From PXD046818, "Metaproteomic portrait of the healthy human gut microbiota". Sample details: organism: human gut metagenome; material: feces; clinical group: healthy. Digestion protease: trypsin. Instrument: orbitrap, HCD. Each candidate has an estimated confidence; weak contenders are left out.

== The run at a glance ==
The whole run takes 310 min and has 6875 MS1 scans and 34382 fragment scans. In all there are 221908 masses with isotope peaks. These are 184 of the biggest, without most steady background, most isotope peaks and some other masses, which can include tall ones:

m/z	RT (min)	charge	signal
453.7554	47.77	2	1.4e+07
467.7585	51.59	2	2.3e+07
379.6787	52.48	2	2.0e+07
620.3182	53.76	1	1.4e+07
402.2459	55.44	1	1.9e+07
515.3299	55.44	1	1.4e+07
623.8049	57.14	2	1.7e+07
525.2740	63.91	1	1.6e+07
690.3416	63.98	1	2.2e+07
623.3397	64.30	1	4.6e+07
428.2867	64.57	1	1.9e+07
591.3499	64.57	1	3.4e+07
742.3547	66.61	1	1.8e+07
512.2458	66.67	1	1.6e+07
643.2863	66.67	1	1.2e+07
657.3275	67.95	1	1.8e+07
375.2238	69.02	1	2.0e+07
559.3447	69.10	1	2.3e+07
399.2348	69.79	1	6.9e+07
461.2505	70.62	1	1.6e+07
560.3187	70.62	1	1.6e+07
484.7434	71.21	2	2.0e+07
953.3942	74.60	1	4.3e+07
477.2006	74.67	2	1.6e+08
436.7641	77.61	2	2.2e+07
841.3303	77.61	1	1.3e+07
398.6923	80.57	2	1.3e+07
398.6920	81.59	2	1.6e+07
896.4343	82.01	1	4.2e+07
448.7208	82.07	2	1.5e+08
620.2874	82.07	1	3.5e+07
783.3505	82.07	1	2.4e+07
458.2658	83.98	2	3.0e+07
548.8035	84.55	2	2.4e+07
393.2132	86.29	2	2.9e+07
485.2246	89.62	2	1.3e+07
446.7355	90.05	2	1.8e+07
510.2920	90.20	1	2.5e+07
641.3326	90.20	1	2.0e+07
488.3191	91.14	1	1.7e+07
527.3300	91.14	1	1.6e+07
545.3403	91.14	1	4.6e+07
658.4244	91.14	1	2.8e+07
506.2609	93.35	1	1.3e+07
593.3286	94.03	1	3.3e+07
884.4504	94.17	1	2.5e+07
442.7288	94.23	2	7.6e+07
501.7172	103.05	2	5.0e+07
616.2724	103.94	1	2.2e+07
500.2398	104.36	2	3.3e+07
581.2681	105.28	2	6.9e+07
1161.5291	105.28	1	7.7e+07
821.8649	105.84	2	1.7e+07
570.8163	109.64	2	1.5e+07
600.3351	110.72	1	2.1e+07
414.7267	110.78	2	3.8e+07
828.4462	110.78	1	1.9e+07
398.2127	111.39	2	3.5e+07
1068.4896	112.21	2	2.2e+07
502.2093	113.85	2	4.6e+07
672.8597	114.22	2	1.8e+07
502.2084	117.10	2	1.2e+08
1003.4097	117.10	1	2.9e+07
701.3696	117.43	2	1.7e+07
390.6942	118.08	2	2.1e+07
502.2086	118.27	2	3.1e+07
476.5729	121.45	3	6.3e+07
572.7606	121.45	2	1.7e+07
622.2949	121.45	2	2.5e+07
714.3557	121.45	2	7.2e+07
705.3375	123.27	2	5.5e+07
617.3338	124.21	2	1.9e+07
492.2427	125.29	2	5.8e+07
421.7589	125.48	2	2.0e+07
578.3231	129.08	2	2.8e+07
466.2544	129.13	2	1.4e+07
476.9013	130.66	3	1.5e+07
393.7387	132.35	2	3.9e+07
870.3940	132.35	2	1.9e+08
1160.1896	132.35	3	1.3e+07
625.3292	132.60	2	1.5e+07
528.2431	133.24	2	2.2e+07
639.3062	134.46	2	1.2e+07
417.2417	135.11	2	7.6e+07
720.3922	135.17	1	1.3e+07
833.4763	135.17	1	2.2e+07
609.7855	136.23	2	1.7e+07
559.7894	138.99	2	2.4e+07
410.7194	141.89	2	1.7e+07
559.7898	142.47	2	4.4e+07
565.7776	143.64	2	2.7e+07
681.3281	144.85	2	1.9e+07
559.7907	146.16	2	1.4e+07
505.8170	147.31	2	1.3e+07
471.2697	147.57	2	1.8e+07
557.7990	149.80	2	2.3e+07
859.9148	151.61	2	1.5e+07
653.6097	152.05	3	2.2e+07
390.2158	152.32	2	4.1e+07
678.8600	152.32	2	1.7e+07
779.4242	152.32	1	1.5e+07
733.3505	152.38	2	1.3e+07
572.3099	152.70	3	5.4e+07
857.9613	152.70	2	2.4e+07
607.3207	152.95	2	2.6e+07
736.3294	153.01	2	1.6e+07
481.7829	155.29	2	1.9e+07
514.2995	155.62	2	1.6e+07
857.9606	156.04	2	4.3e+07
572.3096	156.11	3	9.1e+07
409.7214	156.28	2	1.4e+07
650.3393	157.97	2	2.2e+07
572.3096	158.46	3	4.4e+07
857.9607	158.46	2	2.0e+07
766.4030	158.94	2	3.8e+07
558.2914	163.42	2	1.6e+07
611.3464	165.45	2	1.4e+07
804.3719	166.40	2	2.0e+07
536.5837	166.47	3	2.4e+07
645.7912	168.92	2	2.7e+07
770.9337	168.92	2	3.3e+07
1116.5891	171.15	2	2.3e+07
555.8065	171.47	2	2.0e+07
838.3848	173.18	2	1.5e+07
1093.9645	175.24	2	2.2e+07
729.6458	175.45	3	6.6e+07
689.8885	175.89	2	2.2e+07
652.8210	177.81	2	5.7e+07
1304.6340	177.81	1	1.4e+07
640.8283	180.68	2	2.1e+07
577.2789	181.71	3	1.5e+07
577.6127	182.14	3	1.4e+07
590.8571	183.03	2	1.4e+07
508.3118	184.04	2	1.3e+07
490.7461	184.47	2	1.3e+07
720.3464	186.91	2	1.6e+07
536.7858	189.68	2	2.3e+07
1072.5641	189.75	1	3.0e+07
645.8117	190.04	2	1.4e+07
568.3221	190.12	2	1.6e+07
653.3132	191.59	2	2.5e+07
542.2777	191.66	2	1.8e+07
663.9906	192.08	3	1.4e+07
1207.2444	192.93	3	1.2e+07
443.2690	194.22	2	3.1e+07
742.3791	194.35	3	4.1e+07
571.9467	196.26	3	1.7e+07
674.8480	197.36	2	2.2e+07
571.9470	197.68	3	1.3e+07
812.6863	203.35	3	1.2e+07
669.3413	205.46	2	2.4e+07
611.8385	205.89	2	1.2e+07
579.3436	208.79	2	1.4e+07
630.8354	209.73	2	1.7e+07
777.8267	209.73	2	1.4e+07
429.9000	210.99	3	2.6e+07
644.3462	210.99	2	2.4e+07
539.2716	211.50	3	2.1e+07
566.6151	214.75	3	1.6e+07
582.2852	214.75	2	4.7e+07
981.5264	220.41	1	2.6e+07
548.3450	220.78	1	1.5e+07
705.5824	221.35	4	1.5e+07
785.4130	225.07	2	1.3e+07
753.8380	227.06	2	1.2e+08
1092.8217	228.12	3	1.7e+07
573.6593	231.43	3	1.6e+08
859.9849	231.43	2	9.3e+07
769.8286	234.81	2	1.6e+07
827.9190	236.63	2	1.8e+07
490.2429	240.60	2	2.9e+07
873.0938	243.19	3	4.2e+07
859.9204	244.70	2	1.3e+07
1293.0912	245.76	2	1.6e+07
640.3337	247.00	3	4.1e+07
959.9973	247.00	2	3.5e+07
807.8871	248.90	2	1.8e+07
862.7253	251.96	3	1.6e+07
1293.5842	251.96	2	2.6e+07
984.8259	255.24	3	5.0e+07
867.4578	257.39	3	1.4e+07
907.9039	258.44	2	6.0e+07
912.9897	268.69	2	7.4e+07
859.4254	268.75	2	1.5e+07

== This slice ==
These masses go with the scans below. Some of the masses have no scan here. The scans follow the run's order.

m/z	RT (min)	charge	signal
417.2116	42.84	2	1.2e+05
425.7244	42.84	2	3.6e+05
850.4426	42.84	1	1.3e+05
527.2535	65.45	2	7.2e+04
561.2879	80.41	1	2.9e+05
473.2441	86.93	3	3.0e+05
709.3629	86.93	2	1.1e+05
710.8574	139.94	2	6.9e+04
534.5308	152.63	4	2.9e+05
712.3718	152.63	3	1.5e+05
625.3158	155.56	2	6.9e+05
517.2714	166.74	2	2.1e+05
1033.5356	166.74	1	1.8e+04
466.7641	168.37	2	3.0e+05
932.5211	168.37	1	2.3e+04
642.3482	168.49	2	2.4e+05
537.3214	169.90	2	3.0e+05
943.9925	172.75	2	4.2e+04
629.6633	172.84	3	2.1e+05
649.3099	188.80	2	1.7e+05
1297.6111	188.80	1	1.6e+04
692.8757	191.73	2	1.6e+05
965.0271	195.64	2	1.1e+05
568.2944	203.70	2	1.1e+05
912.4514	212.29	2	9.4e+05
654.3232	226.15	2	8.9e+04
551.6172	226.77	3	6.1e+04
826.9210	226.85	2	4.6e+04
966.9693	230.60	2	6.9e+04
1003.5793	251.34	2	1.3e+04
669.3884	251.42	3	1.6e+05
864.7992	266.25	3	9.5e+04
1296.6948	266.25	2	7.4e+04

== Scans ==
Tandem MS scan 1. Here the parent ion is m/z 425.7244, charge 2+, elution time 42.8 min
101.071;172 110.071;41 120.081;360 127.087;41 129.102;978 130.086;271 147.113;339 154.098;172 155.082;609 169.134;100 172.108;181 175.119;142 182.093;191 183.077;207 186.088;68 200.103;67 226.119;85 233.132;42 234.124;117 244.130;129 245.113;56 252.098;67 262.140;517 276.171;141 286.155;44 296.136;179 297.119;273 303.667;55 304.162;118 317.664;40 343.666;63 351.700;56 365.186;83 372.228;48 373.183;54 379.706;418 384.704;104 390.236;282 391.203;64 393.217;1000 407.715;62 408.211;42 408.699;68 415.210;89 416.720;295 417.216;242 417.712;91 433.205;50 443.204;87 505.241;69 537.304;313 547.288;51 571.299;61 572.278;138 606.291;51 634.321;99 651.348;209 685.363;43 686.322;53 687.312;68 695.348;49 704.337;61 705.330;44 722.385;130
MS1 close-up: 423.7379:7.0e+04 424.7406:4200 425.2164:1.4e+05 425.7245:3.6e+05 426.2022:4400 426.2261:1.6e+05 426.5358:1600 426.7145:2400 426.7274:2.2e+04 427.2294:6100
What each peak is:
m/z 147.113: y_1 +K
m/z 262.140: y_2 +D
m/z 390.236: y_3 +K
m/z 537.304: y_4 +F
m/z 651.348: y_5 +N
m/z 722.385: y_6 +A
m/z 200.103: b_2 +QA
m/z 704.337: b_6
m/z 129.102: y_1-18
m/z 130.086: y_1-17
m/z 244.130: y_2-18
m/z 245.113: y_2-17
m/z 372.228: y_3-18
m/z 634.321: y_5-17
m/z 317.664: y_5-17^2
m/z 182.093: b_2-18
m/z 183.077: b_2-17
m/z 296.136: b_3-18
m/z 297.119: b_3-17
m/z 443.204: b_4-18
m/z 571.299: b_5-18
m/z 572.278: b_5-17
m/z 686.322: b_6-18
m/z 687.312: b_6-17
m/z 343.666: b_6-18^2
m/z 101.071: a_1
m/z 172.108: a_2
m/z 286.155: a_3
m/z 416.720: prec-18^2
m/z 417.216: prec-17^2
m/z 186.088: int(AN)
m/z 276.171: int(FK)
m/z 505.241: int(NFKD)
m/z 120.081: imm F
Putative peptide: QANFKDK
Estimated confidence: 0.99
Other possibilities: none

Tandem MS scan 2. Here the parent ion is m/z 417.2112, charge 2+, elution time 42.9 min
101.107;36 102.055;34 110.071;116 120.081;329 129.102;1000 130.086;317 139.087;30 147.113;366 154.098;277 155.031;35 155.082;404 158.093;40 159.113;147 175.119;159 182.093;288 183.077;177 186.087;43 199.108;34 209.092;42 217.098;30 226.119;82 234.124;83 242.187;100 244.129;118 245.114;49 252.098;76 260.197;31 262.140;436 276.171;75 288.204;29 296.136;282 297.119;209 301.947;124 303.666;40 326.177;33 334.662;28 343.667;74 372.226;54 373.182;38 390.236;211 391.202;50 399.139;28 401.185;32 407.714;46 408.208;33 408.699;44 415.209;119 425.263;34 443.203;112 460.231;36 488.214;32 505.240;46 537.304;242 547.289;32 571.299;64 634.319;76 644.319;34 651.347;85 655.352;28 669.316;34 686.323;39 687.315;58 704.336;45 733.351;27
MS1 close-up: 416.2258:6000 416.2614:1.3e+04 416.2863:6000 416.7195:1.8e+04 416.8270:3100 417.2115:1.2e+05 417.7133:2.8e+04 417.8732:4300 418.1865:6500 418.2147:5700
Compared with scan 1, the neutral mass is about 17.03 Da lighter. The peaks in common include that scan's y_1, y_2, y_3, y_4 and y_5. Shifted by that mass: that scan's b_2 to 183.077, b_6 to 687.315.
What each peak is:
m/z 147.113: y_1 +K
m/z 262.140: y_2 +D
m/z 390.236: y_3 +K
m/z 537.304: y_4 +F
m/z 651.347: y_5 +N
m/z 326.177: y_5^2
m/z 183.077: b_2 +[Gln->pyro-Glu]-QA
m/z 297.119: b_3 +N
m/z 687.315: b_6 +FKD
m/z 129.102: y_1-18
m/z 130.086: y_1-17
m/z 244.129: y_2-18
m/z 245.114: y_2-17
m/z 372.226: y_3-18
m/z 634.319: y_5-17
m/z 155.082: a_2
m/z 408.208: prec-18^2
m/z 408.699: prec-17^2
m/z 158.093: int(AN-28)
m/z 186.087: int(AN)
m/z 276.171: int(FK)
m/z 391.202: int(FKD)
m/z 505.240: int(NFKD)
m/z 101.107: imm K
m/z 120.081: imm F
Putative peptide: [Gln->pyro-Glu]-QANFKDK
Estimated confidence: 0.99
Other possibilities: none

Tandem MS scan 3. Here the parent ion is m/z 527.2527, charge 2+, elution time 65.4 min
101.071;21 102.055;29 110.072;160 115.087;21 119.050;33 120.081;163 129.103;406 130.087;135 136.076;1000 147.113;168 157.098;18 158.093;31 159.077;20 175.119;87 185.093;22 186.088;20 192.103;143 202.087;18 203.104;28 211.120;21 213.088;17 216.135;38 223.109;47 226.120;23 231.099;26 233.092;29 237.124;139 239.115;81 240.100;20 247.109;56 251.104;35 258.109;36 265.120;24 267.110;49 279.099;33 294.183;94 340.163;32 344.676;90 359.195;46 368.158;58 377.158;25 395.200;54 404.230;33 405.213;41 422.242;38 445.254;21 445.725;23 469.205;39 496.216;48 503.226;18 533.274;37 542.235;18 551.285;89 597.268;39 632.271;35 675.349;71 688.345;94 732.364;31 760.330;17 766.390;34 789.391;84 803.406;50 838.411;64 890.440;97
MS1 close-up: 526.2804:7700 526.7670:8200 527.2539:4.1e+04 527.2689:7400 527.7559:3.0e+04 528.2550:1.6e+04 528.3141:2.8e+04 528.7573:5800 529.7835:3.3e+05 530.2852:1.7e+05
What each peak is:
m/z 147.113: y_1 +K
m/z 294.183: y_2 +F
m/z 422.242: y_3 +Q
m/z 551.285: y_4 +E
m/z 688.345: y_5 +H
m/z 344.676: y_5^2
m/z 789.391: y_6 +T
m/z 395.200: y_6^2
m/z 890.440: y_7 +T
m/z 445.725: y_7^2
m/z 265.120: b_2 +YT
m/z 503.226: b_4 +TH
m/z 632.271: b_5 +E
m/z 760.330: b_6 +Q
m/z 129.103: y_1-18
m/z 130.087: y_1-17
m/z 404.230: y_3-18
m/z 405.213: y_3-17
m/z 533.274: y_4-18
m/z 247.109: b_2-18
m/z 237.124: a_2
m/z 185.093: int(TT-18)
m/z 203.104: int(TT)
m/z 211.120: int(TH-28)
m/z 239.115: int(TH)
m/z 240.100: int(EQ-18)
m/z 258.109: int(EQ)
m/z 267.110: int(HE)
m/z 340.163: int(TTH)
m/z 368.158: int(THE)
m/z 469.205: int(TTHE)
m/z 496.216: int(THEQ)
m/z 542.235: int(HEQF)
m/z 101.071: imm Q
m/z 102.055: imm E
m/z 110.072: imm H
m/z 120.081: imm F
m/z 136.076: imm Y
Putative peptide: YTTHEQFK
Estimated confidence: 0.99
Other possibilities: none

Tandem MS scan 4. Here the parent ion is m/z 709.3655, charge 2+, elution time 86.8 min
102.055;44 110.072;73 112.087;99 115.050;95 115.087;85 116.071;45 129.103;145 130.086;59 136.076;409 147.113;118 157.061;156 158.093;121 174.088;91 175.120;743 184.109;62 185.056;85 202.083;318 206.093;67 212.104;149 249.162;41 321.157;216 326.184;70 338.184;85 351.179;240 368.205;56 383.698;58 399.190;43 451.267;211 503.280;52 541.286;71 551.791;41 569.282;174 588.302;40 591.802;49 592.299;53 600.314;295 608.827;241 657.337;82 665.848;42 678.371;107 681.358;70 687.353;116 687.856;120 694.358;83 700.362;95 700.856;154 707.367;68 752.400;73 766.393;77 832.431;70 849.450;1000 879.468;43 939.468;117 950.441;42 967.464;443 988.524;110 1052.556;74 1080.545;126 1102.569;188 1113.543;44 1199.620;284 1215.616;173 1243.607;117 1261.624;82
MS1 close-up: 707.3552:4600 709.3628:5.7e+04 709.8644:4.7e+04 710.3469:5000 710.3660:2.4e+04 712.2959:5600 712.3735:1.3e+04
What each peak is:
m/z 175.120: y_1 +R
m/z 338.184: y_2 +Y
m/z 451.267: y_3 +I
m/z 681.358: y_5 +TE
m/z 752.400: y_6 +A
m/z 849.450: y_7 +P
m/z 503.280: y_8^2 +R
m/z 608.827: y_10^2 +PN
m/z 665.848: y_11^2 +N
m/z 202.083: b_2 +SN
m/z 569.282: b_5 +PNR
m/z 967.464: b_9
m/z 1080.545: b_10 +I
m/z 1243.607: b_11 +Y
m/z 158.093: y_1-17
m/z 321.157: y_2-17
m/z 832.431: y_7-17
m/z 988.524: y_8-17
m/z 1102.569: y_9-17
m/z 551.791: y_9-17^2
m/z 1199.620: y_10-17
m/z 600.314: y_10-17^2
m/z 657.337: y_11-17^2
m/z 185.056: b_2-17
m/z 950.441: b_9-17
m/z 174.088: a_2
m/z 541.286: a_5
m/z 939.468: a_9
m/z 1052.556: a_10
m/z 1215.616: a_11
m/z 700.362: prec-18^2
m/z 700.856: prec-17^2
m/z 184.109: int(NP-28)
m/z 212.104: int(NP)
m/z 368.205: int(PNR)
m/z 399.190: int(PATE)
m/z 102.055: imm E
m/z 112.087: imm R-17
m/z 136.076: imm Y
Putative peptide: SNPNRPATEIYR
Estimated confidence: 0.99
Other possibilities: none

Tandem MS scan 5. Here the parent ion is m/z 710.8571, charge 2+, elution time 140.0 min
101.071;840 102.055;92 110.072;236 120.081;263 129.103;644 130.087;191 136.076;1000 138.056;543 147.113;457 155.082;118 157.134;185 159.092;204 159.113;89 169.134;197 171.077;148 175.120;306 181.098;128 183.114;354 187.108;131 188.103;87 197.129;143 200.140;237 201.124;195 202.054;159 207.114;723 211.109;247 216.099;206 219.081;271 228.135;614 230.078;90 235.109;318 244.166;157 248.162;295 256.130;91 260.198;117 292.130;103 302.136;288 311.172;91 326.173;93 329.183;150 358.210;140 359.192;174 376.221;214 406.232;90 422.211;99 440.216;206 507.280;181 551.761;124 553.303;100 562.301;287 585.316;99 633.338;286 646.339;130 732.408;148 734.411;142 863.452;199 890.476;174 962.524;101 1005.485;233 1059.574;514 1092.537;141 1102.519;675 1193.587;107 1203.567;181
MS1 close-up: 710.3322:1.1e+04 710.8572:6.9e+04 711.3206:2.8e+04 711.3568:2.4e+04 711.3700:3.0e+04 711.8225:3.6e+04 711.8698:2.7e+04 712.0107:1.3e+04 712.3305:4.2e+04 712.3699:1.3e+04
What each peak is:
m/z 147.113: y_1 +K
m/z 248.162: y_2 +T
m/z 376.221: y_3 +Q
m/z 562.301: y_4 +W
m/z 633.338: y_5 +A
m/z 732.408: y_6 +V
m/z 890.476: y_8 +GT
m/z 1092.537: y_10 +SD
m/z 1193.587: y_11 +T
m/z 228.135: b_2 +LN
m/z 329.183: b_3 +T
m/z 129.103: y_1-18
m/z 130.087: y_1-17
m/z 358.210: y_3-18
m/z 359.192: y_3-17
m/z 211.109: b_2-17
m/z 311.172: b_3-18
m/z 200.140: a_2
m/z 101.071: imm Q
m/z 159.092: imm W
Putative peptide: LNTSDGTVAWQTK
Estimated confidence: 0.99
Other possibilities: none

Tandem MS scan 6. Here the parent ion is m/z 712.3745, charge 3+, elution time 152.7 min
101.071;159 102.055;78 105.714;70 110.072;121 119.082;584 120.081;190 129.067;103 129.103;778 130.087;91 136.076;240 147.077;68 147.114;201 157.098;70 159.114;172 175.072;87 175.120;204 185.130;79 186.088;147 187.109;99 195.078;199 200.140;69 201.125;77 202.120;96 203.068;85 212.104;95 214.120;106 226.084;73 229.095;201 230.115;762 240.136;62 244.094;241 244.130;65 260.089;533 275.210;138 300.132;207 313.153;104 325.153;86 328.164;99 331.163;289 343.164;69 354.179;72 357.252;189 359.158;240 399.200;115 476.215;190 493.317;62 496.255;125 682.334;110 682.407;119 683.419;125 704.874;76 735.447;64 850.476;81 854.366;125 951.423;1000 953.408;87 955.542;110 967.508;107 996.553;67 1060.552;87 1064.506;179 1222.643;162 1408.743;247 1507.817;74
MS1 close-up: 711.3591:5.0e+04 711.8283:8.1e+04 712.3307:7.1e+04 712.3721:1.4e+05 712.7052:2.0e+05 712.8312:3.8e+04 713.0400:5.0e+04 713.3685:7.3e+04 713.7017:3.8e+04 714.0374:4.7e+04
What each peak is:
m/z 147.114: y_1 +K
m/z 275.210: y_2 +K
m/z 493.317: y_4 +AF
m/z 735.447: y_6 +IE
m/z 850.476: y_7 +D
m/z 1222.643: y_10 +DEK
m/z 1408.743: y_12 +SV
m/z 704.874: y_12^2
m/z 1507.817: y_13 +V
m/z 230.115: b_2 +TQ
m/z 129.103: y_1-18
m/z 130.087: y_1-17
m/z 212.104: b_2-18
m/z 202.120: a_2
m/z 300.132: int(NNA)
m/z 328.164: int(VNN)
m/z 399.200: int(VNNA)
m/z 101.071: imm Q
m/z 102.055: imm E
m/z 120.081: imm F
Putative peptide: TQVNNAVSVDEKDIEAFKK
Estimated confidence: 0.99
Other possibilities: none

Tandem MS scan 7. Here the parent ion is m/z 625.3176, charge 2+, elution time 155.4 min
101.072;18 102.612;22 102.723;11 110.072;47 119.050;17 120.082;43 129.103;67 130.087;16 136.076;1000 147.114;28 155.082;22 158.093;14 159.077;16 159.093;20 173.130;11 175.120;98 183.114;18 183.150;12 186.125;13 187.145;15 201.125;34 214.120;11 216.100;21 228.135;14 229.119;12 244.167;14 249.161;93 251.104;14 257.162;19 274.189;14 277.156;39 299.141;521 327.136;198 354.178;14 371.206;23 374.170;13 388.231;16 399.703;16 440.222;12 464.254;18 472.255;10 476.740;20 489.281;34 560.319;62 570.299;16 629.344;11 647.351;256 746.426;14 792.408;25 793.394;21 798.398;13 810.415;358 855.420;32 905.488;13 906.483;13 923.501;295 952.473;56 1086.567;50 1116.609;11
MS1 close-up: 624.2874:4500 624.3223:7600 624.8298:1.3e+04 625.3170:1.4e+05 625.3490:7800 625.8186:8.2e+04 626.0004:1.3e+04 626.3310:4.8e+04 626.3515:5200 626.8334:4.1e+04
What each peak is:
m/z 175.120: y_1 +R
m/z 274.189: y_2 +V
m/z 388.231: y_3 +N
m/z 489.281: y_4 +T
m/z 560.319: y_5 +A
m/z 647.351: y_6 +S
m/z 810.415: y_7 +Y
m/z 923.501: y_8 +L
m/z 1086.567: y_9 +Y
m/z 327.136: b_2 +YY
m/z 440.222: b_3 +L
m/z 158.093: y_1-17
m/z 257.162: y_2-17
m/z 371.206: y_3-17
m/z 472.255: y_4-17
m/z 629.344: y_6-18
m/z 792.408: y_7-18
m/z 793.394: y_7-17
m/z 905.488: y_8-18
m/z 299.141: a_2
m/z 159.077: int(SA)
m/z 186.125: int(NV-28)
m/z 214.120: int(NV)
m/z 216.100: int(TN)
m/z 249.161: int(YL-28)
m/z 251.104: int(YS)
m/z 277.156: int(YL)
m/z 374.170: int(SATN)
m/z 136.076: imm Y
Putative peptide: YYLYSATNVR
Estimated confidence: 0.99
Other possibilities: none

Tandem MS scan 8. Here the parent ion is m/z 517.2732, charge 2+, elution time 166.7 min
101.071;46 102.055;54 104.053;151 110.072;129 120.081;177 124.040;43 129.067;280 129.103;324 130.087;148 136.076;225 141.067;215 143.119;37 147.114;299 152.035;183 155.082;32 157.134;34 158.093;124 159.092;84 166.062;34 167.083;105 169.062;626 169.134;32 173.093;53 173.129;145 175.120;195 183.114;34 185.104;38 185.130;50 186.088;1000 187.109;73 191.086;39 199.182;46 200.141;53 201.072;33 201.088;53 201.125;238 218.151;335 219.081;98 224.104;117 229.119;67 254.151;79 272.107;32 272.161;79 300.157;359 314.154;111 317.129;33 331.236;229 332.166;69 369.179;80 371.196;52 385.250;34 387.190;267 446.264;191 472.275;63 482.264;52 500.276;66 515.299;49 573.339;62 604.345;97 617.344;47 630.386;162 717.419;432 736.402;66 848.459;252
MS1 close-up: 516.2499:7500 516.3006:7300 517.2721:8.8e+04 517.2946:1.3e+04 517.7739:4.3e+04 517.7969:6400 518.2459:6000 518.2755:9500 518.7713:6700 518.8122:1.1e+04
What each peak is:
m/z 147.114: y_1 +K
m/z 218.151: y_2 +A
m/z 331.236: y_3 +L
m/z 446.264: y_4 +D
m/z 630.386: y_6 +LA
m/z 717.419: y_7 +S
m/z 848.459: y_8 +M
m/z 186.088: b_2 +GQ
m/z 317.129: b_3 +M
m/z 129.103: y_1-18
m/z 130.087: y_1-17
m/z 200.141: y_2-18
m/z 201.125: y_2-17
m/z 500.276: y_5-17
m/z 169.062: b_2-17
m/z 158.093: a_2
m/z 157.134: int(LA-28)
m/z 185.130: int(LA)
m/z 191.086: int(MS-28)
m/z 201.072: int(MS-18)
m/z 219.081: int(MS)
m/z 229.119: int(DL)
m/z 254.151: int(SLA-18)
m/z 272.161: int(SLA)
m/z 300.157: int(LAD)
m/z 314.154: int(MSL-18)
m/z 332.166: int(MSL)
m/z 371.196: int(ADLA)
m/z 387.190: int(SLAD)
m/z 101.071: imm Q
m/z 104.053: imm M
Putative peptide: GQMSLADLAK
Estimated confidence: 0.99
Other possibilities: none

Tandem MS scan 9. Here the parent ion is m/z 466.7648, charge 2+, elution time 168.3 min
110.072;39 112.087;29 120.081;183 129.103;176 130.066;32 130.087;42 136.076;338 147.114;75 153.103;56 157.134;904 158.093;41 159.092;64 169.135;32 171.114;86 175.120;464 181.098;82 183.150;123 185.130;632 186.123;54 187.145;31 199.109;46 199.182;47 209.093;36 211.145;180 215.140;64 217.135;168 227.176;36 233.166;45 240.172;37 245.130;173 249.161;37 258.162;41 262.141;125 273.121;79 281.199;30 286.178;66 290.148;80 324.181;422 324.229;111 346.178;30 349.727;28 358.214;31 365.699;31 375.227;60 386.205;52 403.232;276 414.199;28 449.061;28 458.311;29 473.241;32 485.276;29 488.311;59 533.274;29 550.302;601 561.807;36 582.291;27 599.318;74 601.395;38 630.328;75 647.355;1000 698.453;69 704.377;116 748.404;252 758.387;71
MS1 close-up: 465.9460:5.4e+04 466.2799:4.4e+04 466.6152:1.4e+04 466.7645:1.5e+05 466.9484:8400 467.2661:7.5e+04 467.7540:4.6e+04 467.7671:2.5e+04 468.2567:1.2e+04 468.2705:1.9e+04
What each peak is:
m/z 175.120: y_1 +R
m/z 290.148: y_2 +D
m/z 403.232: y_3 +I
m/z 550.302: y_4 +F
m/z 647.355: y_5 +P
m/z 324.181: y_5^2
m/z 748.404: y_6 +T
m/z 185.130: b_2 +AL
m/z 286.178: b_3 +T
m/z 158.093: y_1-17
m/z 273.121: y_2-17
m/z 386.205: y_3-17
m/z 533.274: y_4-17
m/z 630.328: y_5-17
m/z 365.699: y_6-18^2
m/z 157.134: a_2
m/z 171.114: int(TP-28)
m/z 181.098: int(TP-18)
m/z 187.145: int(LT-28)
m/z 199.109: int(TP)
m/z 215.140: int(LT)
m/z 217.135: int(PF-28)
m/z 245.130: int(PF)
m/z 346.178: int(TPF)
m/z 358.214: int(PFI)
m/z 473.241: int(PFID)
m/z 112.087: imm R-17
m/z 120.081: imm F
Putative peptide: ALTPFIDR
Estimated confidence: 0.99
Other possibilities: none

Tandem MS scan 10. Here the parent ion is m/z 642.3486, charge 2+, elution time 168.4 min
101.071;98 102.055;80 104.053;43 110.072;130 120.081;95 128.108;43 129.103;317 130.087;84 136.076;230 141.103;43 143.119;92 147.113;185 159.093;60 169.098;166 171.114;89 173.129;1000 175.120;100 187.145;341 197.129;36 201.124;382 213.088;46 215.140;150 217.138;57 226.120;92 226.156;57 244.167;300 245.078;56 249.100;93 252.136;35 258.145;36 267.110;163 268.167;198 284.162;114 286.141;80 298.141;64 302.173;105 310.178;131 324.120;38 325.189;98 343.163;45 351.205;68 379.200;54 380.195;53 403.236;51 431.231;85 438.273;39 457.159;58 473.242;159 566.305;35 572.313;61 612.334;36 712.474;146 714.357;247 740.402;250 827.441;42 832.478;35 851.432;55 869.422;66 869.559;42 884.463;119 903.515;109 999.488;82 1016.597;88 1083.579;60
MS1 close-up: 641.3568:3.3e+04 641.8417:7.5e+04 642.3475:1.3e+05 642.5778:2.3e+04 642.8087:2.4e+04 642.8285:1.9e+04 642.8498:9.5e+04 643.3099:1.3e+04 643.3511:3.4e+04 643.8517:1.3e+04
What each peak is:
m/z 147.113: y_1 +K
m/z 310.178: y_2 +Y
m/z 473.242: y_3 +Y
m/z 572.313: y_4 +V
m/z 740.402: y_6 +PA
m/z 1083.579: y_9 +TIE
m/z 201.124: b_2 +TV
m/z 302.173: b_3 +T
m/z 129.103: y_1-18
m/z 130.087: y_1-17
m/z 851.432: y_7-18
m/z 284.162: b_3-18
m/z 173.129: a_2
m/z 268.167: int(PAV)
m/z 298.141: int(EPA)
m/z 431.231: int(PAVY)
m/z 102.055: imm E
m/z 136.076: imm Y
Putative peptide: TVTIEPAVYYK
Estimated confidence: 0.95
Other possibilities: none

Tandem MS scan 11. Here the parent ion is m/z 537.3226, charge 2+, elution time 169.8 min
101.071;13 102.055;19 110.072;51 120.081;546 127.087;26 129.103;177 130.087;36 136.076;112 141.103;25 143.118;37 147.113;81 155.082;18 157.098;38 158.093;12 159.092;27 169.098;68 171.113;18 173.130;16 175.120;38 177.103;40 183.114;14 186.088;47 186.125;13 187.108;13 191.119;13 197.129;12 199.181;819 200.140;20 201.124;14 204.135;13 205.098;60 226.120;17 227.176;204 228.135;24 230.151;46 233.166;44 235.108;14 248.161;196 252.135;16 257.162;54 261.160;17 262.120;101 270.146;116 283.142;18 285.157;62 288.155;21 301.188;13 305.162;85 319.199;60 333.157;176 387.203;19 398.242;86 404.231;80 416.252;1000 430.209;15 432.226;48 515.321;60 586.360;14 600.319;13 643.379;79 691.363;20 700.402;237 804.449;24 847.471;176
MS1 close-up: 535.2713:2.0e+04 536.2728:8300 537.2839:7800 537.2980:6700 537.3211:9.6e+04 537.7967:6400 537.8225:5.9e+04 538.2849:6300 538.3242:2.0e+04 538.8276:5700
What each peak is:
m/z 147.113: y_1 +K
m/z 248.161: y_2 +T
m/z 319.199: y_3 +A
m/z 416.252: y_4 +P
m/z 515.321: y_5 +V
m/z 586.360: y_6 +A
m/z 643.379: y_7 +G
m/z 700.402: y_8 +G
m/z 847.471: y_9 +F
m/z 227.176: b_2 +LI
m/z 129.103: y_1-18
m/z 130.087: y_1-17
m/z 230.151: y_2-18
m/z 301.188: y_3-18
m/z 398.242: y_4-18
m/z 199.181: a_2
m/z 141.103: int(PA-28)
m/z 143.118: int(AV-28)
m/z 169.098: int(PA)
m/z 171.113: int(AV)
m/z 177.103: int(FG-28)
m/z 186.088: int(GGA)
m/z 197.129: int(VP)
m/z 205.098: int(FG)
m/z 228.135: int(GAV)
m/z 233.166: int(IF-28)
m/z 252.135: int(PAT-18)
m/z 261.160: int(IF)
m/z 262.120: int(FGG)
m/z 270.146: int(PAT)
m/z 285.157: int(GGAV)
m/z 333.157: int(FGGA)
m/z 120.081: imm F
Putative peptide: LIFGGAVPATK
Estimated confidence: 0.99
Other possibilities: none

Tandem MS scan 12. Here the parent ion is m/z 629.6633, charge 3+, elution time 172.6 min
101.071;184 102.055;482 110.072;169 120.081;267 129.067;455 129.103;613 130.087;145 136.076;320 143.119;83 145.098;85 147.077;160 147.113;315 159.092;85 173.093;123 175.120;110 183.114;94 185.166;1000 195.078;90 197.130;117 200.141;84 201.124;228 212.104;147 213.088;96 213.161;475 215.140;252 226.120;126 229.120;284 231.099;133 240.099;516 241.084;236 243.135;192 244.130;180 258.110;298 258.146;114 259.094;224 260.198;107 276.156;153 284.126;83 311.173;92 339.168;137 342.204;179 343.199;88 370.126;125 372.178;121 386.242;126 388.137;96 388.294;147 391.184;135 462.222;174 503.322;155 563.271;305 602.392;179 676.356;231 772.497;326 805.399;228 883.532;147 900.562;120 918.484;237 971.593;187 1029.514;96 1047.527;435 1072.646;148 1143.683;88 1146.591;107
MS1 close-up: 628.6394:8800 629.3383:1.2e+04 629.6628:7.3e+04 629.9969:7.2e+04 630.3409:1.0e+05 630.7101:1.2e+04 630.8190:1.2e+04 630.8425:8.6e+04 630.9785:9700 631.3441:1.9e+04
What each peak is:
m/z 147.113: y_1 +K
m/z 260.198: y_2 +I
m/z 388.294: y_3 +K
m/z 503.322: y_4 +D
m/z 602.392: y_5 +V
m/z 772.497: y_7 +GI
m/z 900.562: y_8 +Q
m/z 971.593: y_9 +A
m/z 1072.646: y_10 +T
m/z 1143.683: y_11 +A
m/z 258.110: b_2 +EQ
m/z 129.103: y_1-18
m/z 130.087: y_1-17
m/z 883.532: y_8-17
m/z 240.099: b_2-18
m/z 241.084: b_2-17
m/z 339.168: b_3-18
m/z 805.399: b_15-18^2
m/z 102.055: a_1
m/z 226.120: int(ATA-18)
m/z 244.130: int(ATA)
m/z 343.199: int(VDK)
m/z 370.126: int(EEE-18)
m/z 388.137: int(EEE)
m/z 101.071: imm Q
Putative peptide: EQVEEEATAQGIVDKIK
Estimated confidence: 0.99
Other possibilities: none

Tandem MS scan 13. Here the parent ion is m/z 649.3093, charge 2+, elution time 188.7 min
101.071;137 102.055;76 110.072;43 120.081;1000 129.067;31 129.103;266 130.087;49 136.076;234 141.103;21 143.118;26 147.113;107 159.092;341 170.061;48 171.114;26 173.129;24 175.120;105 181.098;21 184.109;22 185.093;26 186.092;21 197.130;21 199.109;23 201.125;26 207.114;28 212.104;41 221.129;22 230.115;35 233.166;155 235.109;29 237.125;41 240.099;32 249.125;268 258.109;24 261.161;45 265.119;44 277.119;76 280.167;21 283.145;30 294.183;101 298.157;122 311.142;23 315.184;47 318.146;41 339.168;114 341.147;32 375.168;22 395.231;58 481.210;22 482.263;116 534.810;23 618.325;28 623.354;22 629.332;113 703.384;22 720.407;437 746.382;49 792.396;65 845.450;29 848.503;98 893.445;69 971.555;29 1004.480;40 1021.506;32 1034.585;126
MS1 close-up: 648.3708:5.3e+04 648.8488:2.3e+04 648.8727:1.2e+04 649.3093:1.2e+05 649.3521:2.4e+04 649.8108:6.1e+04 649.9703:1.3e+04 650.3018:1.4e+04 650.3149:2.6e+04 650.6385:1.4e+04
What each peak is:
m/z 147.113: y_1 +K
m/z 294.183: y_2 +F
m/z 395.231: y_3 +T
m/z 482.263: y_4 +S
m/z 629.332: y_5 +F
m/z 792.396: y_6 +Y
m/z 893.445: y_7 +T
m/z 1021.506: y_8 +Q
m/z 277.119: b_2 +FE
m/z 129.103: y_1-18
m/z 130.087: y_1-17
m/z 1004.480: y_8-17
m/z 249.125: a_2
m/z 207.114: int(FS-28)
m/z 212.104: int(QT-18)
m/z 230.115: int(QT)
m/z 235.109: int(FS)
m/z 237.125: int(TY-28)
m/z 240.099: int(EQ-18)
m/z 258.109: int(EQ)
m/z 265.119: int(TY)
m/z 283.145: int(YF-28)
m/z 311.142: int(YF)
m/z 101.071: imm Q
m/z 102.055: imm E
m/z 120.081: imm F
m/z 136.076: imm Y
Putative peptide: FEQTYFSTFK
Estimated confidence: 0.99
Other possibilities: none

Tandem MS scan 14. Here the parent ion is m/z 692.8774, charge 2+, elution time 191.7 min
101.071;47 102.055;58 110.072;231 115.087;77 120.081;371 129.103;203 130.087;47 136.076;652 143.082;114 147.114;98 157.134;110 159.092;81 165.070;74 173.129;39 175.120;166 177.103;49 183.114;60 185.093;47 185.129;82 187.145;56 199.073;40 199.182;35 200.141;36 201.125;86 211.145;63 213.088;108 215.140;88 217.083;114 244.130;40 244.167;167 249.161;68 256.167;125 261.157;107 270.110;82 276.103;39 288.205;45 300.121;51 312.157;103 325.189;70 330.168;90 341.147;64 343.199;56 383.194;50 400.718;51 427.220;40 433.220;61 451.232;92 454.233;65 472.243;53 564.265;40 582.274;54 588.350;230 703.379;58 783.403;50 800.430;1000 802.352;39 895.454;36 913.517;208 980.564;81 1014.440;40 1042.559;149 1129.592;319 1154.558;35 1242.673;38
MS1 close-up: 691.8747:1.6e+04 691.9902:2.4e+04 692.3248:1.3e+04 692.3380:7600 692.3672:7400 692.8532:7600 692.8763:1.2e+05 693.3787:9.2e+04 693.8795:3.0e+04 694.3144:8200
What each peak is:
m/z 175.120: y_1 +R
m/z 588.350: y_5
m/z 703.379: y_6 +D
m/z 800.430: y_7 +P
m/z 400.718: y_7^2
m/z 913.517: y_8 +L
m/z 1042.559: y_9 +E
m/z 1129.592: y_10 +S
m/z 1242.673: y_11 +L
m/z 143.082: b_2 +AA
m/z 256.167: b_3 +L
m/z 343.199: b_4 +S
m/z 472.243: b_5 +E
m/z 783.403: y_7-17
m/z 325.189: b_4-18
m/z 454.233: b_5-18
m/z 115.087: a_2
m/z 312.157: int(LSE-18)
m/z 330.168: int(LSE)
m/z 427.220: int(SELP)
m/z 101.071: imm Q
m/z 102.055: imm E
Putative peptide: AALSELPDLTAQR
Estimated confidence: 0.99
Other possibilities: none

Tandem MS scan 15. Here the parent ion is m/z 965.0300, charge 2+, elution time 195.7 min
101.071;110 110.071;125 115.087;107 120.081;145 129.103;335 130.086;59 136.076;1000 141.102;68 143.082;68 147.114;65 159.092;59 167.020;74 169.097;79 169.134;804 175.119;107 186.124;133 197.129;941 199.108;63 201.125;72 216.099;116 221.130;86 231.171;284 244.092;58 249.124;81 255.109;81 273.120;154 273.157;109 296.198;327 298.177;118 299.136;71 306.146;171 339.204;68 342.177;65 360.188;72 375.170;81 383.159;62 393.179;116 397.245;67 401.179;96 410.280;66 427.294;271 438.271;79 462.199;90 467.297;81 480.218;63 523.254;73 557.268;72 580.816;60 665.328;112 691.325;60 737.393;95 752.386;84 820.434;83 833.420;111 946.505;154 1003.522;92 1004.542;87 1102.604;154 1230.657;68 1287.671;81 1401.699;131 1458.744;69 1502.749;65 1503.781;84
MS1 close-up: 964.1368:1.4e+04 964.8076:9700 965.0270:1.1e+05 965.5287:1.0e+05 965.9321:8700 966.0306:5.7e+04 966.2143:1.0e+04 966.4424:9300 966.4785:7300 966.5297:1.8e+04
What each peak is:
m/z 231.171: y_2 +VI
m/z 427.294: y_4 +PV
m/z 143.082: b_2 +AA
m/z 306.146: b_3 +Y
m/z 393.179: b_4 +S
m/z 480.218: b_5 +S
m/z 665.328: b_7 +GK
m/z 833.420: b_9 +PA
m/z 946.505: b_10 +I
m/z 1003.522: b_11 +G
m/z 1102.604: b_12 +V
m/z 1230.657: b_14 +GA
m/z 1287.671: b_15 +G
m/z 1401.699: b_16 +N
m/z 1502.749: b_17 +T
m/z 375.170: b_4-18
m/z 462.199: b_5-18
m/z 115.087: a_2
m/z 255.109: int(GNT-18)
m/z 273.120: int(GNT)
m/z 273.157: int(SGK)
m/z 296.198: int(PVV)
m/z 298.177: int(TPV)
m/z 339.204: int(PAIG)
m/z 360.188: int(SSGK)
m/z 397.245: int(TPVV)
m/z 410.280: int(KPAI)
m/z 438.271: int(PAIGV)
m/z 136.076: imm Y
Putative peptide: AAYSSGKPAIGVGAGNTPVVI
Estimated confidence: 0.99
Other possibilities: none

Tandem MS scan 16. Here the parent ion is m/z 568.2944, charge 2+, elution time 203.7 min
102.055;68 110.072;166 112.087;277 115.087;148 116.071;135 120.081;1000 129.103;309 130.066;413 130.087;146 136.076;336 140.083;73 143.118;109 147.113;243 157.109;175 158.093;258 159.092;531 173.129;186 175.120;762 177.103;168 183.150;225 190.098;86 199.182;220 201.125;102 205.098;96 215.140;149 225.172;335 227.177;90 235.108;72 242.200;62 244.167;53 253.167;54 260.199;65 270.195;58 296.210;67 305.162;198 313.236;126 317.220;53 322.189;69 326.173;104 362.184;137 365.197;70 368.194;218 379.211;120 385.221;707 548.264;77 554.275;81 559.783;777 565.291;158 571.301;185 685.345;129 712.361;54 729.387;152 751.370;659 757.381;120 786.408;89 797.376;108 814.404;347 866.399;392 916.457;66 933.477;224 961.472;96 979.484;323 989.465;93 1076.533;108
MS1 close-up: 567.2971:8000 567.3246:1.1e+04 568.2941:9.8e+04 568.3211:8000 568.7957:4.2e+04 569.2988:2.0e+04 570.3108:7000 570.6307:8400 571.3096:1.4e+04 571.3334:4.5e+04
What each peak is:
m/z 175.120: y_1 +R
m/z 322.189: y_2 +F
m/z 379.211: y_3 +G
m/z 565.291: y_4 +W
m/z 751.370: y_5 +W
m/z 866.399: y_6 +D
m/z 979.484: y_7 +I
m/z 270.195: b_2 +RI
m/z 385.221: b_3 +D
m/z 571.301: b_4 +W
m/z 757.381: b_5 +W
m/z 814.404: b_6 +G
m/z 961.472: b_7 +F
m/z 157.109: y_1-18
m/z 158.093: y_1-17
m/z 305.162: y_2-17
m/z 362.184: y_3-17
m/z 548.264: y_4-17
m/z 253.167: b_2-17
m/z 368.194: b_3-17
m/z 554.275: b_4-17
m/z 797.376: b_6-17
m/z 242.200: a_2
m/z 729.387: a_5
m/z 786.408: a_6
m/z 933.477: a_7
m/z 559.783: prec-17^2
m/z 177.103: int(GF-28)
m/z 205.098: int(GF)
m/z 112.087: imm R-17
m/z 120.081: imm F
m/z 159.092: imm W
Putative peptide: RIDWWGFR
Estimated confidence: 0.99
Other possibilities: none

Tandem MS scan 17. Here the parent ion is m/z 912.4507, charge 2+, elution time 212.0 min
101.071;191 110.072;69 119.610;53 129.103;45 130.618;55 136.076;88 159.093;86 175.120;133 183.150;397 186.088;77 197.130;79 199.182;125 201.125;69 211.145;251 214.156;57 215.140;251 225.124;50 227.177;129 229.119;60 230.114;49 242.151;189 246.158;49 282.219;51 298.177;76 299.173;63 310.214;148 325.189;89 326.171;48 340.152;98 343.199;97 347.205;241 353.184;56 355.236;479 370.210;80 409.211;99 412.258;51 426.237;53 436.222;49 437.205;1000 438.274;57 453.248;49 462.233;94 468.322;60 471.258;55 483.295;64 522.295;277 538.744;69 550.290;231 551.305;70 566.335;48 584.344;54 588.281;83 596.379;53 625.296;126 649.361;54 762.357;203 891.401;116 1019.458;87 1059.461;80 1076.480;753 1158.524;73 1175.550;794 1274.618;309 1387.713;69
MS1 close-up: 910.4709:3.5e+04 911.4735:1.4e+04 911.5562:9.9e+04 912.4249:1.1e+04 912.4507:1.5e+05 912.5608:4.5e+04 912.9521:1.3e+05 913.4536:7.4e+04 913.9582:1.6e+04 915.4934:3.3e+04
What each peak is:
m/z 175.120: y_1 +R
m/z 246.158: y_2 +A
m/z 347.205: y_3 +T
m/z 462.233: y_4 +D
m/z 625.296: y_5 +Y
m/z 762.357: y_6 +H
m/z 891.401: y_7 +E
m/z 1019.458: y_8 +Q
m/z 1076.480: y_9 +G
m/z 538.744: y_9^2
m/z 1175.550: y_10 +V
m/z 588.281: y_10^2
m/z 1274.618: y_11 +V
m/z 1387.713: y_12 +L
m/z 225.124: b_2 +[Gln->pyro-Glu]-QL
m/z 340.152: b_3 +D
m/z 437.205: b_4 +P
m/z 550.290: b_5 +L
m/z 649.361: b_6 +V
m/z 1059.461: y_9-17
m/z 1158.524: y_10-17
m/z 197.130: a_2
m/z 409.211: a_4
m/z 522.295: a_5
m/z 183.150: int(PL-28)
m/z 186.088: int(GQ)
m/z 201.125: int(LD-28)
m/z 211.145: int(PL)
m/z 229.119: int(LD)
m/z 310.214: int(PLV)
m/z 326.171: int(LDP)
m/z 101.071: imm Q
m/z 110.072: imm H
m/z 136.076: imm Y
Putative peptide: [Gln->pyro-Glu]-QLDPLVVGQEHYDTAR
Estimated confidence: 0.99
Other possibilities: none

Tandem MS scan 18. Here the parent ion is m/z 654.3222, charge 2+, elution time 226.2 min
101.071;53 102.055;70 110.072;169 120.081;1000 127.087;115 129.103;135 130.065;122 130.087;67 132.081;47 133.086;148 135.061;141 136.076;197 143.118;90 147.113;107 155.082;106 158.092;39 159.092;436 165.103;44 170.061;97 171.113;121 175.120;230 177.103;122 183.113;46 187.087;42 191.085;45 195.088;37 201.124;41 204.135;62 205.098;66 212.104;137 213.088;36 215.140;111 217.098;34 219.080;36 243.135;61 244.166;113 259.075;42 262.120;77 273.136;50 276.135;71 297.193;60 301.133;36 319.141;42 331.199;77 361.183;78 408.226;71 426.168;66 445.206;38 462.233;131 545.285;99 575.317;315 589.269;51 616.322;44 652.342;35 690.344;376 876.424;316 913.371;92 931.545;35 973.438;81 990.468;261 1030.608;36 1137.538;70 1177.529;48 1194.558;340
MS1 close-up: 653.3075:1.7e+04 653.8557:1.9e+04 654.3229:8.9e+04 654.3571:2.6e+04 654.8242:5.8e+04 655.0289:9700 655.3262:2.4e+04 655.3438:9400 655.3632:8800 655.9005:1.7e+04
What each peak is:
m/z 175.120: y_1 +R
m/z 361.183: y_3 +GE
m/z 462.233: y_4 +T
m/z 575.317: y_5 +I
m/z 690.344: y_6 +D
m/z 876.424: y_7 +W
m/z 990.468: y_8 +N
m/z 1137.538: y_9 +F
m/z 1194.558: y_10 +G
m/z 171.113: b_2 +IG
m/z 158.092: y_1-17
m/z 445.206: y_4-17
m/z 973.438: y_8-17
m/z 1177.529: y_10-17
m/z 589.269: y_10-17^2
m/z 143.118: a_2
m/z 177.103: int(GF-28)
m/z 205.098: int(GF)
m/z 215.140: int(IT)
m/z 262.120: int(FN)
m/z 273.136: int(NW-28)
m/z 301.133: int(NW)
m/z 319.141: int(GFN)
m/z 102.055: imm E
m/z 120.081: imm F
m/z 159.092: imm W
Putative peptide: IGFNWDITGER
Estimated confidence: 0.99
Other possibilities: none

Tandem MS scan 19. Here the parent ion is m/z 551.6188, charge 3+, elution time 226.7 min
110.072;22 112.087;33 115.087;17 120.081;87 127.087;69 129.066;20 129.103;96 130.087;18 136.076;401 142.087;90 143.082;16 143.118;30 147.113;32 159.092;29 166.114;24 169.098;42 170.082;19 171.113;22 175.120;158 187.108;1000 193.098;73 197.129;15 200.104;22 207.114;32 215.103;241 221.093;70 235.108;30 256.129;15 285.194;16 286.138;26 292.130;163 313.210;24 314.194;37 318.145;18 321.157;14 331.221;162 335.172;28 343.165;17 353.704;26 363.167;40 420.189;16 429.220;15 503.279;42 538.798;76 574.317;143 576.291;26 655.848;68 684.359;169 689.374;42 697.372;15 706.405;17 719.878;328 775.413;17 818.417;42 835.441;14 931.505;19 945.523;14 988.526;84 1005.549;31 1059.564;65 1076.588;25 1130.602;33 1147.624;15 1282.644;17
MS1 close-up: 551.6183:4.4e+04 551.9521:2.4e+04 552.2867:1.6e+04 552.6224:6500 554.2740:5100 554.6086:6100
What each peak is:
m/z 175.120: y_1 +R
m/z 331.221: y_2 +R
m/z 166.114: y_2^2
m/z 706.405: y_5 +LFD
m/z 353.704: y_5^2
m/z 835.441: y_6 +E
m/z 1005.549: y_8 +GL
m/z 503.279: y_8^2
m/z 1076.588: y_9 +A
m/z 538.798: y_9^2
m/z 1147.624: y_10 +A
m/z 574.317: y_10^2
m/z 655.848: y_11^2 +Y
m/z 684.359: y_12^2 +G
m/z 719.878: y_13^2 +A
m/z 215.103: b_2 +DV
m/z 286.138: b_3 +A
m/z 343.165: b_4 +G
m/z 313.210: y_2-18
m/z 314.194: y_2-17
m/z 429.220: y_3-17
m/z 576.291: y_4-17
m/z 689.374: y_5-17
m/z 931.505: y_7-17
m/z 988.526: y_8-17
m/z 1059.564: y_9-17
m/z 1130.602: y_10-17
m/z 187.108: a_2
m/z 115.087: int(AA-28)
m/z 129.066: int(AG)
m/z 143.082: int(AA)
m/z 143.118: int(VA-28)
m/z 171.113: int(VA)
m/z 193.098: int(GY-28)
m/z 200.104: int(AAG)
m/z 207.114: int(YA-28)
m/z 221.093: int(GY)
m/z 235.108: int(YA)
m/z 292.130: int(AGY)
m/z 363.167: int(AGYA)
m/z 112.087: imm R-17
m/z 120.081: imm F
m/z 136.076: imm Y
Putative peptide: DVAGYAAGLELFDRR
Estimated confidence: 0.99
Other possibilities: none

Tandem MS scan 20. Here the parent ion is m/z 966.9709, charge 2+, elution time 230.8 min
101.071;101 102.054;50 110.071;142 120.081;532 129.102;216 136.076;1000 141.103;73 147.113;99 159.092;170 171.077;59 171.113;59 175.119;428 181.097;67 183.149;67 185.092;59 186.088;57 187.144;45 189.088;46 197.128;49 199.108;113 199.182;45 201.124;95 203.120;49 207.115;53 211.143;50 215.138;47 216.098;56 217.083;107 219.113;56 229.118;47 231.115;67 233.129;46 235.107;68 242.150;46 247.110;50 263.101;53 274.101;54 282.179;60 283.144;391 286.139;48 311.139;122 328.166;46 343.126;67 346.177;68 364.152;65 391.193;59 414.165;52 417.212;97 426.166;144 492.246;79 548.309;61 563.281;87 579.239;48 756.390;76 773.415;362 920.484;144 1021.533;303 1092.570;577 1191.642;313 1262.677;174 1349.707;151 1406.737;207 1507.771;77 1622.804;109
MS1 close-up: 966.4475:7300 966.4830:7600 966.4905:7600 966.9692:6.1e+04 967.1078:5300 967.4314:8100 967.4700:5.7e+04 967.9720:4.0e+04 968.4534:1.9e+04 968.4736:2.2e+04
What each peak is:
m/z 175.119: y_1 +R
m/z 391.193: y_3 +TD
m/z 492.246: y_4 +T
m/z 563.281: y_5 +A
m/z 773.415: y_7 +PL
m/z 920.484: y_8 +F
m/z 1021.533: y_9 +T
m/z 1092.570: y_10 +A
m/z 1191.642: y_11 +V
m/z 1262.677: y_12 +A
m/z 1349.707: y_13 +S
m/z 1406.737: y_14 +G
m/z 1507.771: y_15 +T
m/z 1622.804: y_16 +D
m/z 311.139: b_2 +YF
m/z 426.166: b_3 +D
m/z 756.390: y_7-17
m/z 283.144: a_2
m/z 171.113: int(AV)
m/z 183.149: int(PL-28)
m/z 189.088: int(DT-28)
m/z 211.143: int(PL)
m/z 216.098: int(GSA)
m/z 217.083: int(DT)
m/z 235.107: int(FD-28)
m/z 242.150: int(AVA)
m/z 263.101: int(FD)
m/z 274.101: int(DTG)
m/z 282.179: int(PLA)
m/z 328.166: int(TFP-18)
m/z 346.177: int(TFP)
m/z 364.152: int(FDT)
m/z 417.212: int(ATFP)
m/z 120.081: imm F
m/z 136.076: imm Y
Putative peptide: YFDTGSAVATFPLATTDR
Estimated confidence: 0.99
Other possibilities: none

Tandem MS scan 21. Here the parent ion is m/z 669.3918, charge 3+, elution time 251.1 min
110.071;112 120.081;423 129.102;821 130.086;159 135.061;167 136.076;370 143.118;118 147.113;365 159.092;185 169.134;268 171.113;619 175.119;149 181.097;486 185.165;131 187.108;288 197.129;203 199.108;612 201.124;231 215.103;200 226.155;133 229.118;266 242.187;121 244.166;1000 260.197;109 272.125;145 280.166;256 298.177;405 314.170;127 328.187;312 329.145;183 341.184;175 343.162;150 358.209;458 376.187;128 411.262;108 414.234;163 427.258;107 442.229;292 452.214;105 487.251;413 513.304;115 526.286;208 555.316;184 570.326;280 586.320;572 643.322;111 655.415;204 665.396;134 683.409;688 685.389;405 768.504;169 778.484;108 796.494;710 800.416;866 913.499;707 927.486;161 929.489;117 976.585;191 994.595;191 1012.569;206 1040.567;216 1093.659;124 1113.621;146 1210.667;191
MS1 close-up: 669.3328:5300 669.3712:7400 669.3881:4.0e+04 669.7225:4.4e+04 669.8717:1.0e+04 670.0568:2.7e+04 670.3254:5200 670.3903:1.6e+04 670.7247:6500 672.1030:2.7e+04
What each peak is:
m/z 147.113: y_1 +K
m/z 244.166: y_2 +P
m/z 358.209: y_3 +N
m/z 487.251: y_4 +E
m/z 586.320: y_5 +V
m/z 685.389: y_6 +V
m/z 800.416: y_7 +D
m/z 913.499: y_8 +L
m/z 1012.569: y_9 +V
m/z 1113.621: y_10 +T
m/z 1210.667: y_11 +P
m/z 242.187: b_2 +LK
m/z 414.234: b_4 +DG
m/z 513.304: b_5 +V
m/z 570.326: b_6 +G
m/z 683.409: b_7 +L
m/z 796.494: b_8 +L
m/z 994.595: b_10 +PT
m/z 1093.659: b_11 +V
m/z 129.102: y_1-18
m/z 130.086: y_1-17
m/z 226.155: y_2-18
m/z 341.184: y_3-17
m/z 199.108: b_4-17^2
m/z 665.396: b_7-18
m/z 778.484: b_8-18
m/z 976.585: b_10-18
m/z 655.415: a_7
m/z 768.504: a_8
m/z 143.118: int(GL-28)
m/z 171.113: int(GL)
m/z 187.108: int(DV-28)
m/z 201.124: int(TV)
m/z 215.103: int(DV)
m/z 229.118: int(LD)
m/z 272.125: int(DGV)
m/z 314.170: int(DVV)
m/z 328.187: int(VLD)
m/z 329.145: int(DGVG)
m/z 343.162: int(VEN)
m/z 427.258: int(VLDV)
m/z 442.229: int(VVEN)
m/z 526.286: int(PTVLD)
Putative peptide: LKDGVGLLPTVLDVVENPK
Estimated confidence: 0.99
Other possibilities: none
Looks chimeric with: TPVLFDIYEIK/2 at m/z 669.37, with y_2 260.197, b_3 298.177, b_4 411.262, y_7 927.486, y_8 1040.567

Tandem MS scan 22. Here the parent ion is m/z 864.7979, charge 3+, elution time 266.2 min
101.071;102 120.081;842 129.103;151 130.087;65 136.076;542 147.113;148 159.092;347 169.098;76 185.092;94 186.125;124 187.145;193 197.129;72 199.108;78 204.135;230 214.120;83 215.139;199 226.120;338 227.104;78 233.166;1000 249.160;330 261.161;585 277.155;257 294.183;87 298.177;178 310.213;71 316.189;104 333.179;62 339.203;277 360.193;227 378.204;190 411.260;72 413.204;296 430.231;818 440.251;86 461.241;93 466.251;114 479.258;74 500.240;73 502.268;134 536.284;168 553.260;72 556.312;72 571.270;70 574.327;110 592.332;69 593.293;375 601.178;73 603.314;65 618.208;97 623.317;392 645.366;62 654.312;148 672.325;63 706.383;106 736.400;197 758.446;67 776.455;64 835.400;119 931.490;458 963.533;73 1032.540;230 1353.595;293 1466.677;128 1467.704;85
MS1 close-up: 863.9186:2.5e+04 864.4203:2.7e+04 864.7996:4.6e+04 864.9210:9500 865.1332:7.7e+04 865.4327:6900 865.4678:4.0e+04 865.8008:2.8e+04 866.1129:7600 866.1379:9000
What each peak is:
m/z 147.113: y_1 +K
m/z 204.135: y_2 +G
m/z 333.179: y_3 +E
m/z 430.231: y_4 +P
m/z 593.293: y_5 +Y
m/z 706.383: y_6 +I
m/z 931.490: y_8 +PQ
m/z 466.251: y_8^2
m/z 1032.540: y_9 +T
m/z 277.155: b_2 +IY
m/z 378.204: b_3 +T
m/z 592.332: b_5 +LT
m/z 776.455: b_7 +LA
m/z 129.103: y_1-18
m/z 130.087: y_1-17
m/z 186.125: y_2-18
m/z 413.204: y_4-17
m/z 360.193: b_3-18
m/z 574.327: b_5-18
m/z 758.446: b_7-18
m/z 249.160: a_2
m/z 298.177: int(PSL)
m/z 316.189: int(TLT)
m/z 339.203: int(PQI)
m/z 440.251: int(ITPQ)
m/z 500.240: int(PSLDS)
m/z 502.268: int(PQIY)
m/z 571.270: int(PSLDSA)
m/z 101.071: imm Q
m/z 136.076: imm Y
Putative peptide: IYTLTLAPSLDSATITPQIYPEGK
Estimated confidence: 0.98
Other possibilities: none

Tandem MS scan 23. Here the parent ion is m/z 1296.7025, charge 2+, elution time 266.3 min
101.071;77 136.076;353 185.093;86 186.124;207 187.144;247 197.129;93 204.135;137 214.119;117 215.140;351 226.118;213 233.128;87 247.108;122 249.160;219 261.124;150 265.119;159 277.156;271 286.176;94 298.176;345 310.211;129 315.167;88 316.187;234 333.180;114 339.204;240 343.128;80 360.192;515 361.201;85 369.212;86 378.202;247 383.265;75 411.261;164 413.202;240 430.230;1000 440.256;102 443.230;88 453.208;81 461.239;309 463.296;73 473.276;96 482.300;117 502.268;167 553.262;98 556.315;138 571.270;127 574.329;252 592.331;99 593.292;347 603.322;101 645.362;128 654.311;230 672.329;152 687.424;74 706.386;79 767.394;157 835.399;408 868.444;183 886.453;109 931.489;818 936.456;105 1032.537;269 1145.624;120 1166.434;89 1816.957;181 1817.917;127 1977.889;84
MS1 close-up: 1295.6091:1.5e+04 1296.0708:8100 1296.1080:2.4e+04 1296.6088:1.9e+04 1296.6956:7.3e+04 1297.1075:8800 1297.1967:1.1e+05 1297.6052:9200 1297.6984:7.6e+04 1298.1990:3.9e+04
The same neutral mass as scan 22, at another charge and at about the same time. Recurring here: scan 22's b_5, y_2, y_3, y_4, y_5, y_6, y_8 and y_9.
What each peak is:
m/z 204.135: y_2 +GK
m/z 333.180: y_3 +E
m/z 430.230: y_4 +P
m/z 593.292: y_5 +Y
m/z 706.386: y_6 +I
m/z 931.489: y_8 +PQ
m/z 1032.537: y_9 +T
m/z 1145.624: y_10 +I
m/z 277.156: b_2 +IY
m/z 378.202: b_3 +T
m/z 592.331: b_5 +LT
m/z 186.124: y_2-18
m/z 315.167: y_3-18
m/z 413.202: y_4-17
m/z 360.192: b_3-18
m/z 473.276: b_4-18
m/z 574.329: b_5-18
m/z 249.160: a_2
m/z 185.093: int(PS)
m/z 187.144: int(TL-28)
m/z 197.129: int(TL-18)
m/z 215.140: int(TL)
m/z 226.118: int(PQ)
m/z 233.128: int(YP-28)
m/z 247.108: int(YT-18)
m/z 261.124: int(YP)
m/z 265.119: int(YT)
m/z 286.176: int(TLA)
m/z 298.176: int(PSL)
m/z 316.187: int(TLT)
m/z 339.204: int(PQI)
m/z 369.212: int(LAPS)
m/z 502.268: int(PQIY)
m/z 571.270: int(PSLDSA)
m/z 101.071: imm Q
m/z 136.076: imm Y
Putative peptide: IYTLTLAPSLDSATITPQIYPEGK
Estimated confidence: 0.98
Other possibilities: none

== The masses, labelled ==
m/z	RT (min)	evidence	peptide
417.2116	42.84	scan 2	[Gln->pyro-Glu]-QANFKDK
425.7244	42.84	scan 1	QANFKDK
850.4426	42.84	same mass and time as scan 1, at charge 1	QANFKDK
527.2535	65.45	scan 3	YTTHEQFK
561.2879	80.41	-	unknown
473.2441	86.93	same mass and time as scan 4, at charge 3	SNPNRPATEIYR
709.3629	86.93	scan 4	SNPNRPATEIYR
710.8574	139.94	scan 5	LNTSDGTVAWQTK
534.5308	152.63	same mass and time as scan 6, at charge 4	TQVNNAVSVDEKDIEAFKK
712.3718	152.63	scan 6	TQVNNAVSVDEKDIEAFKK
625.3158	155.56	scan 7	YYLYSATNVR
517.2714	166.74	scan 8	GQMSLADLAK
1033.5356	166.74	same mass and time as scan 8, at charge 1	GQMSLADLAK
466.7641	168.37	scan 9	ALTPFIDR
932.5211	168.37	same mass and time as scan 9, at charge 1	ALTPFIDR
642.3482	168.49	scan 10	TVTIEPAVYYK
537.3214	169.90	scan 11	LIFGGAVPATK
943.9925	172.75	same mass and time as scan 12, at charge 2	EQVEEEATAQGIVDKIK
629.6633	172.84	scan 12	EQVEEEATAQGIVDKIK
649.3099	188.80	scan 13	FEQTYFSTFK
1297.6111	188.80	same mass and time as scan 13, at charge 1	FEQTYFSTFK
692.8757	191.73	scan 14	AALSELPDLTAQR
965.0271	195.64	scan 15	AAYSSGKPAIGVGAGNTPVVI
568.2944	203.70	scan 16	RIDWWGFR
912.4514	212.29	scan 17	[Gln->pyro-Glu]-QLDPLVVGQEHYDTAR
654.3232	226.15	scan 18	IGFNWDITGER
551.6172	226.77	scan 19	DVAGYAAGLELFDRR
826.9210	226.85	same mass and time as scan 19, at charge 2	DVAGYAAGLELFDRR
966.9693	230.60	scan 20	YFDTGSAVATFPLATTDR
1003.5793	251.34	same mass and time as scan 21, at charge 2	LKDGVGLLPTVLDVVENPK
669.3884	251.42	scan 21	LKDGVGLLPTVLDVVENPK
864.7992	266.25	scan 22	IYTLTLAPSLDSATITPQIYPEGK
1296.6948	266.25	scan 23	IYTLTLAPSLDSATITPQIYPEGK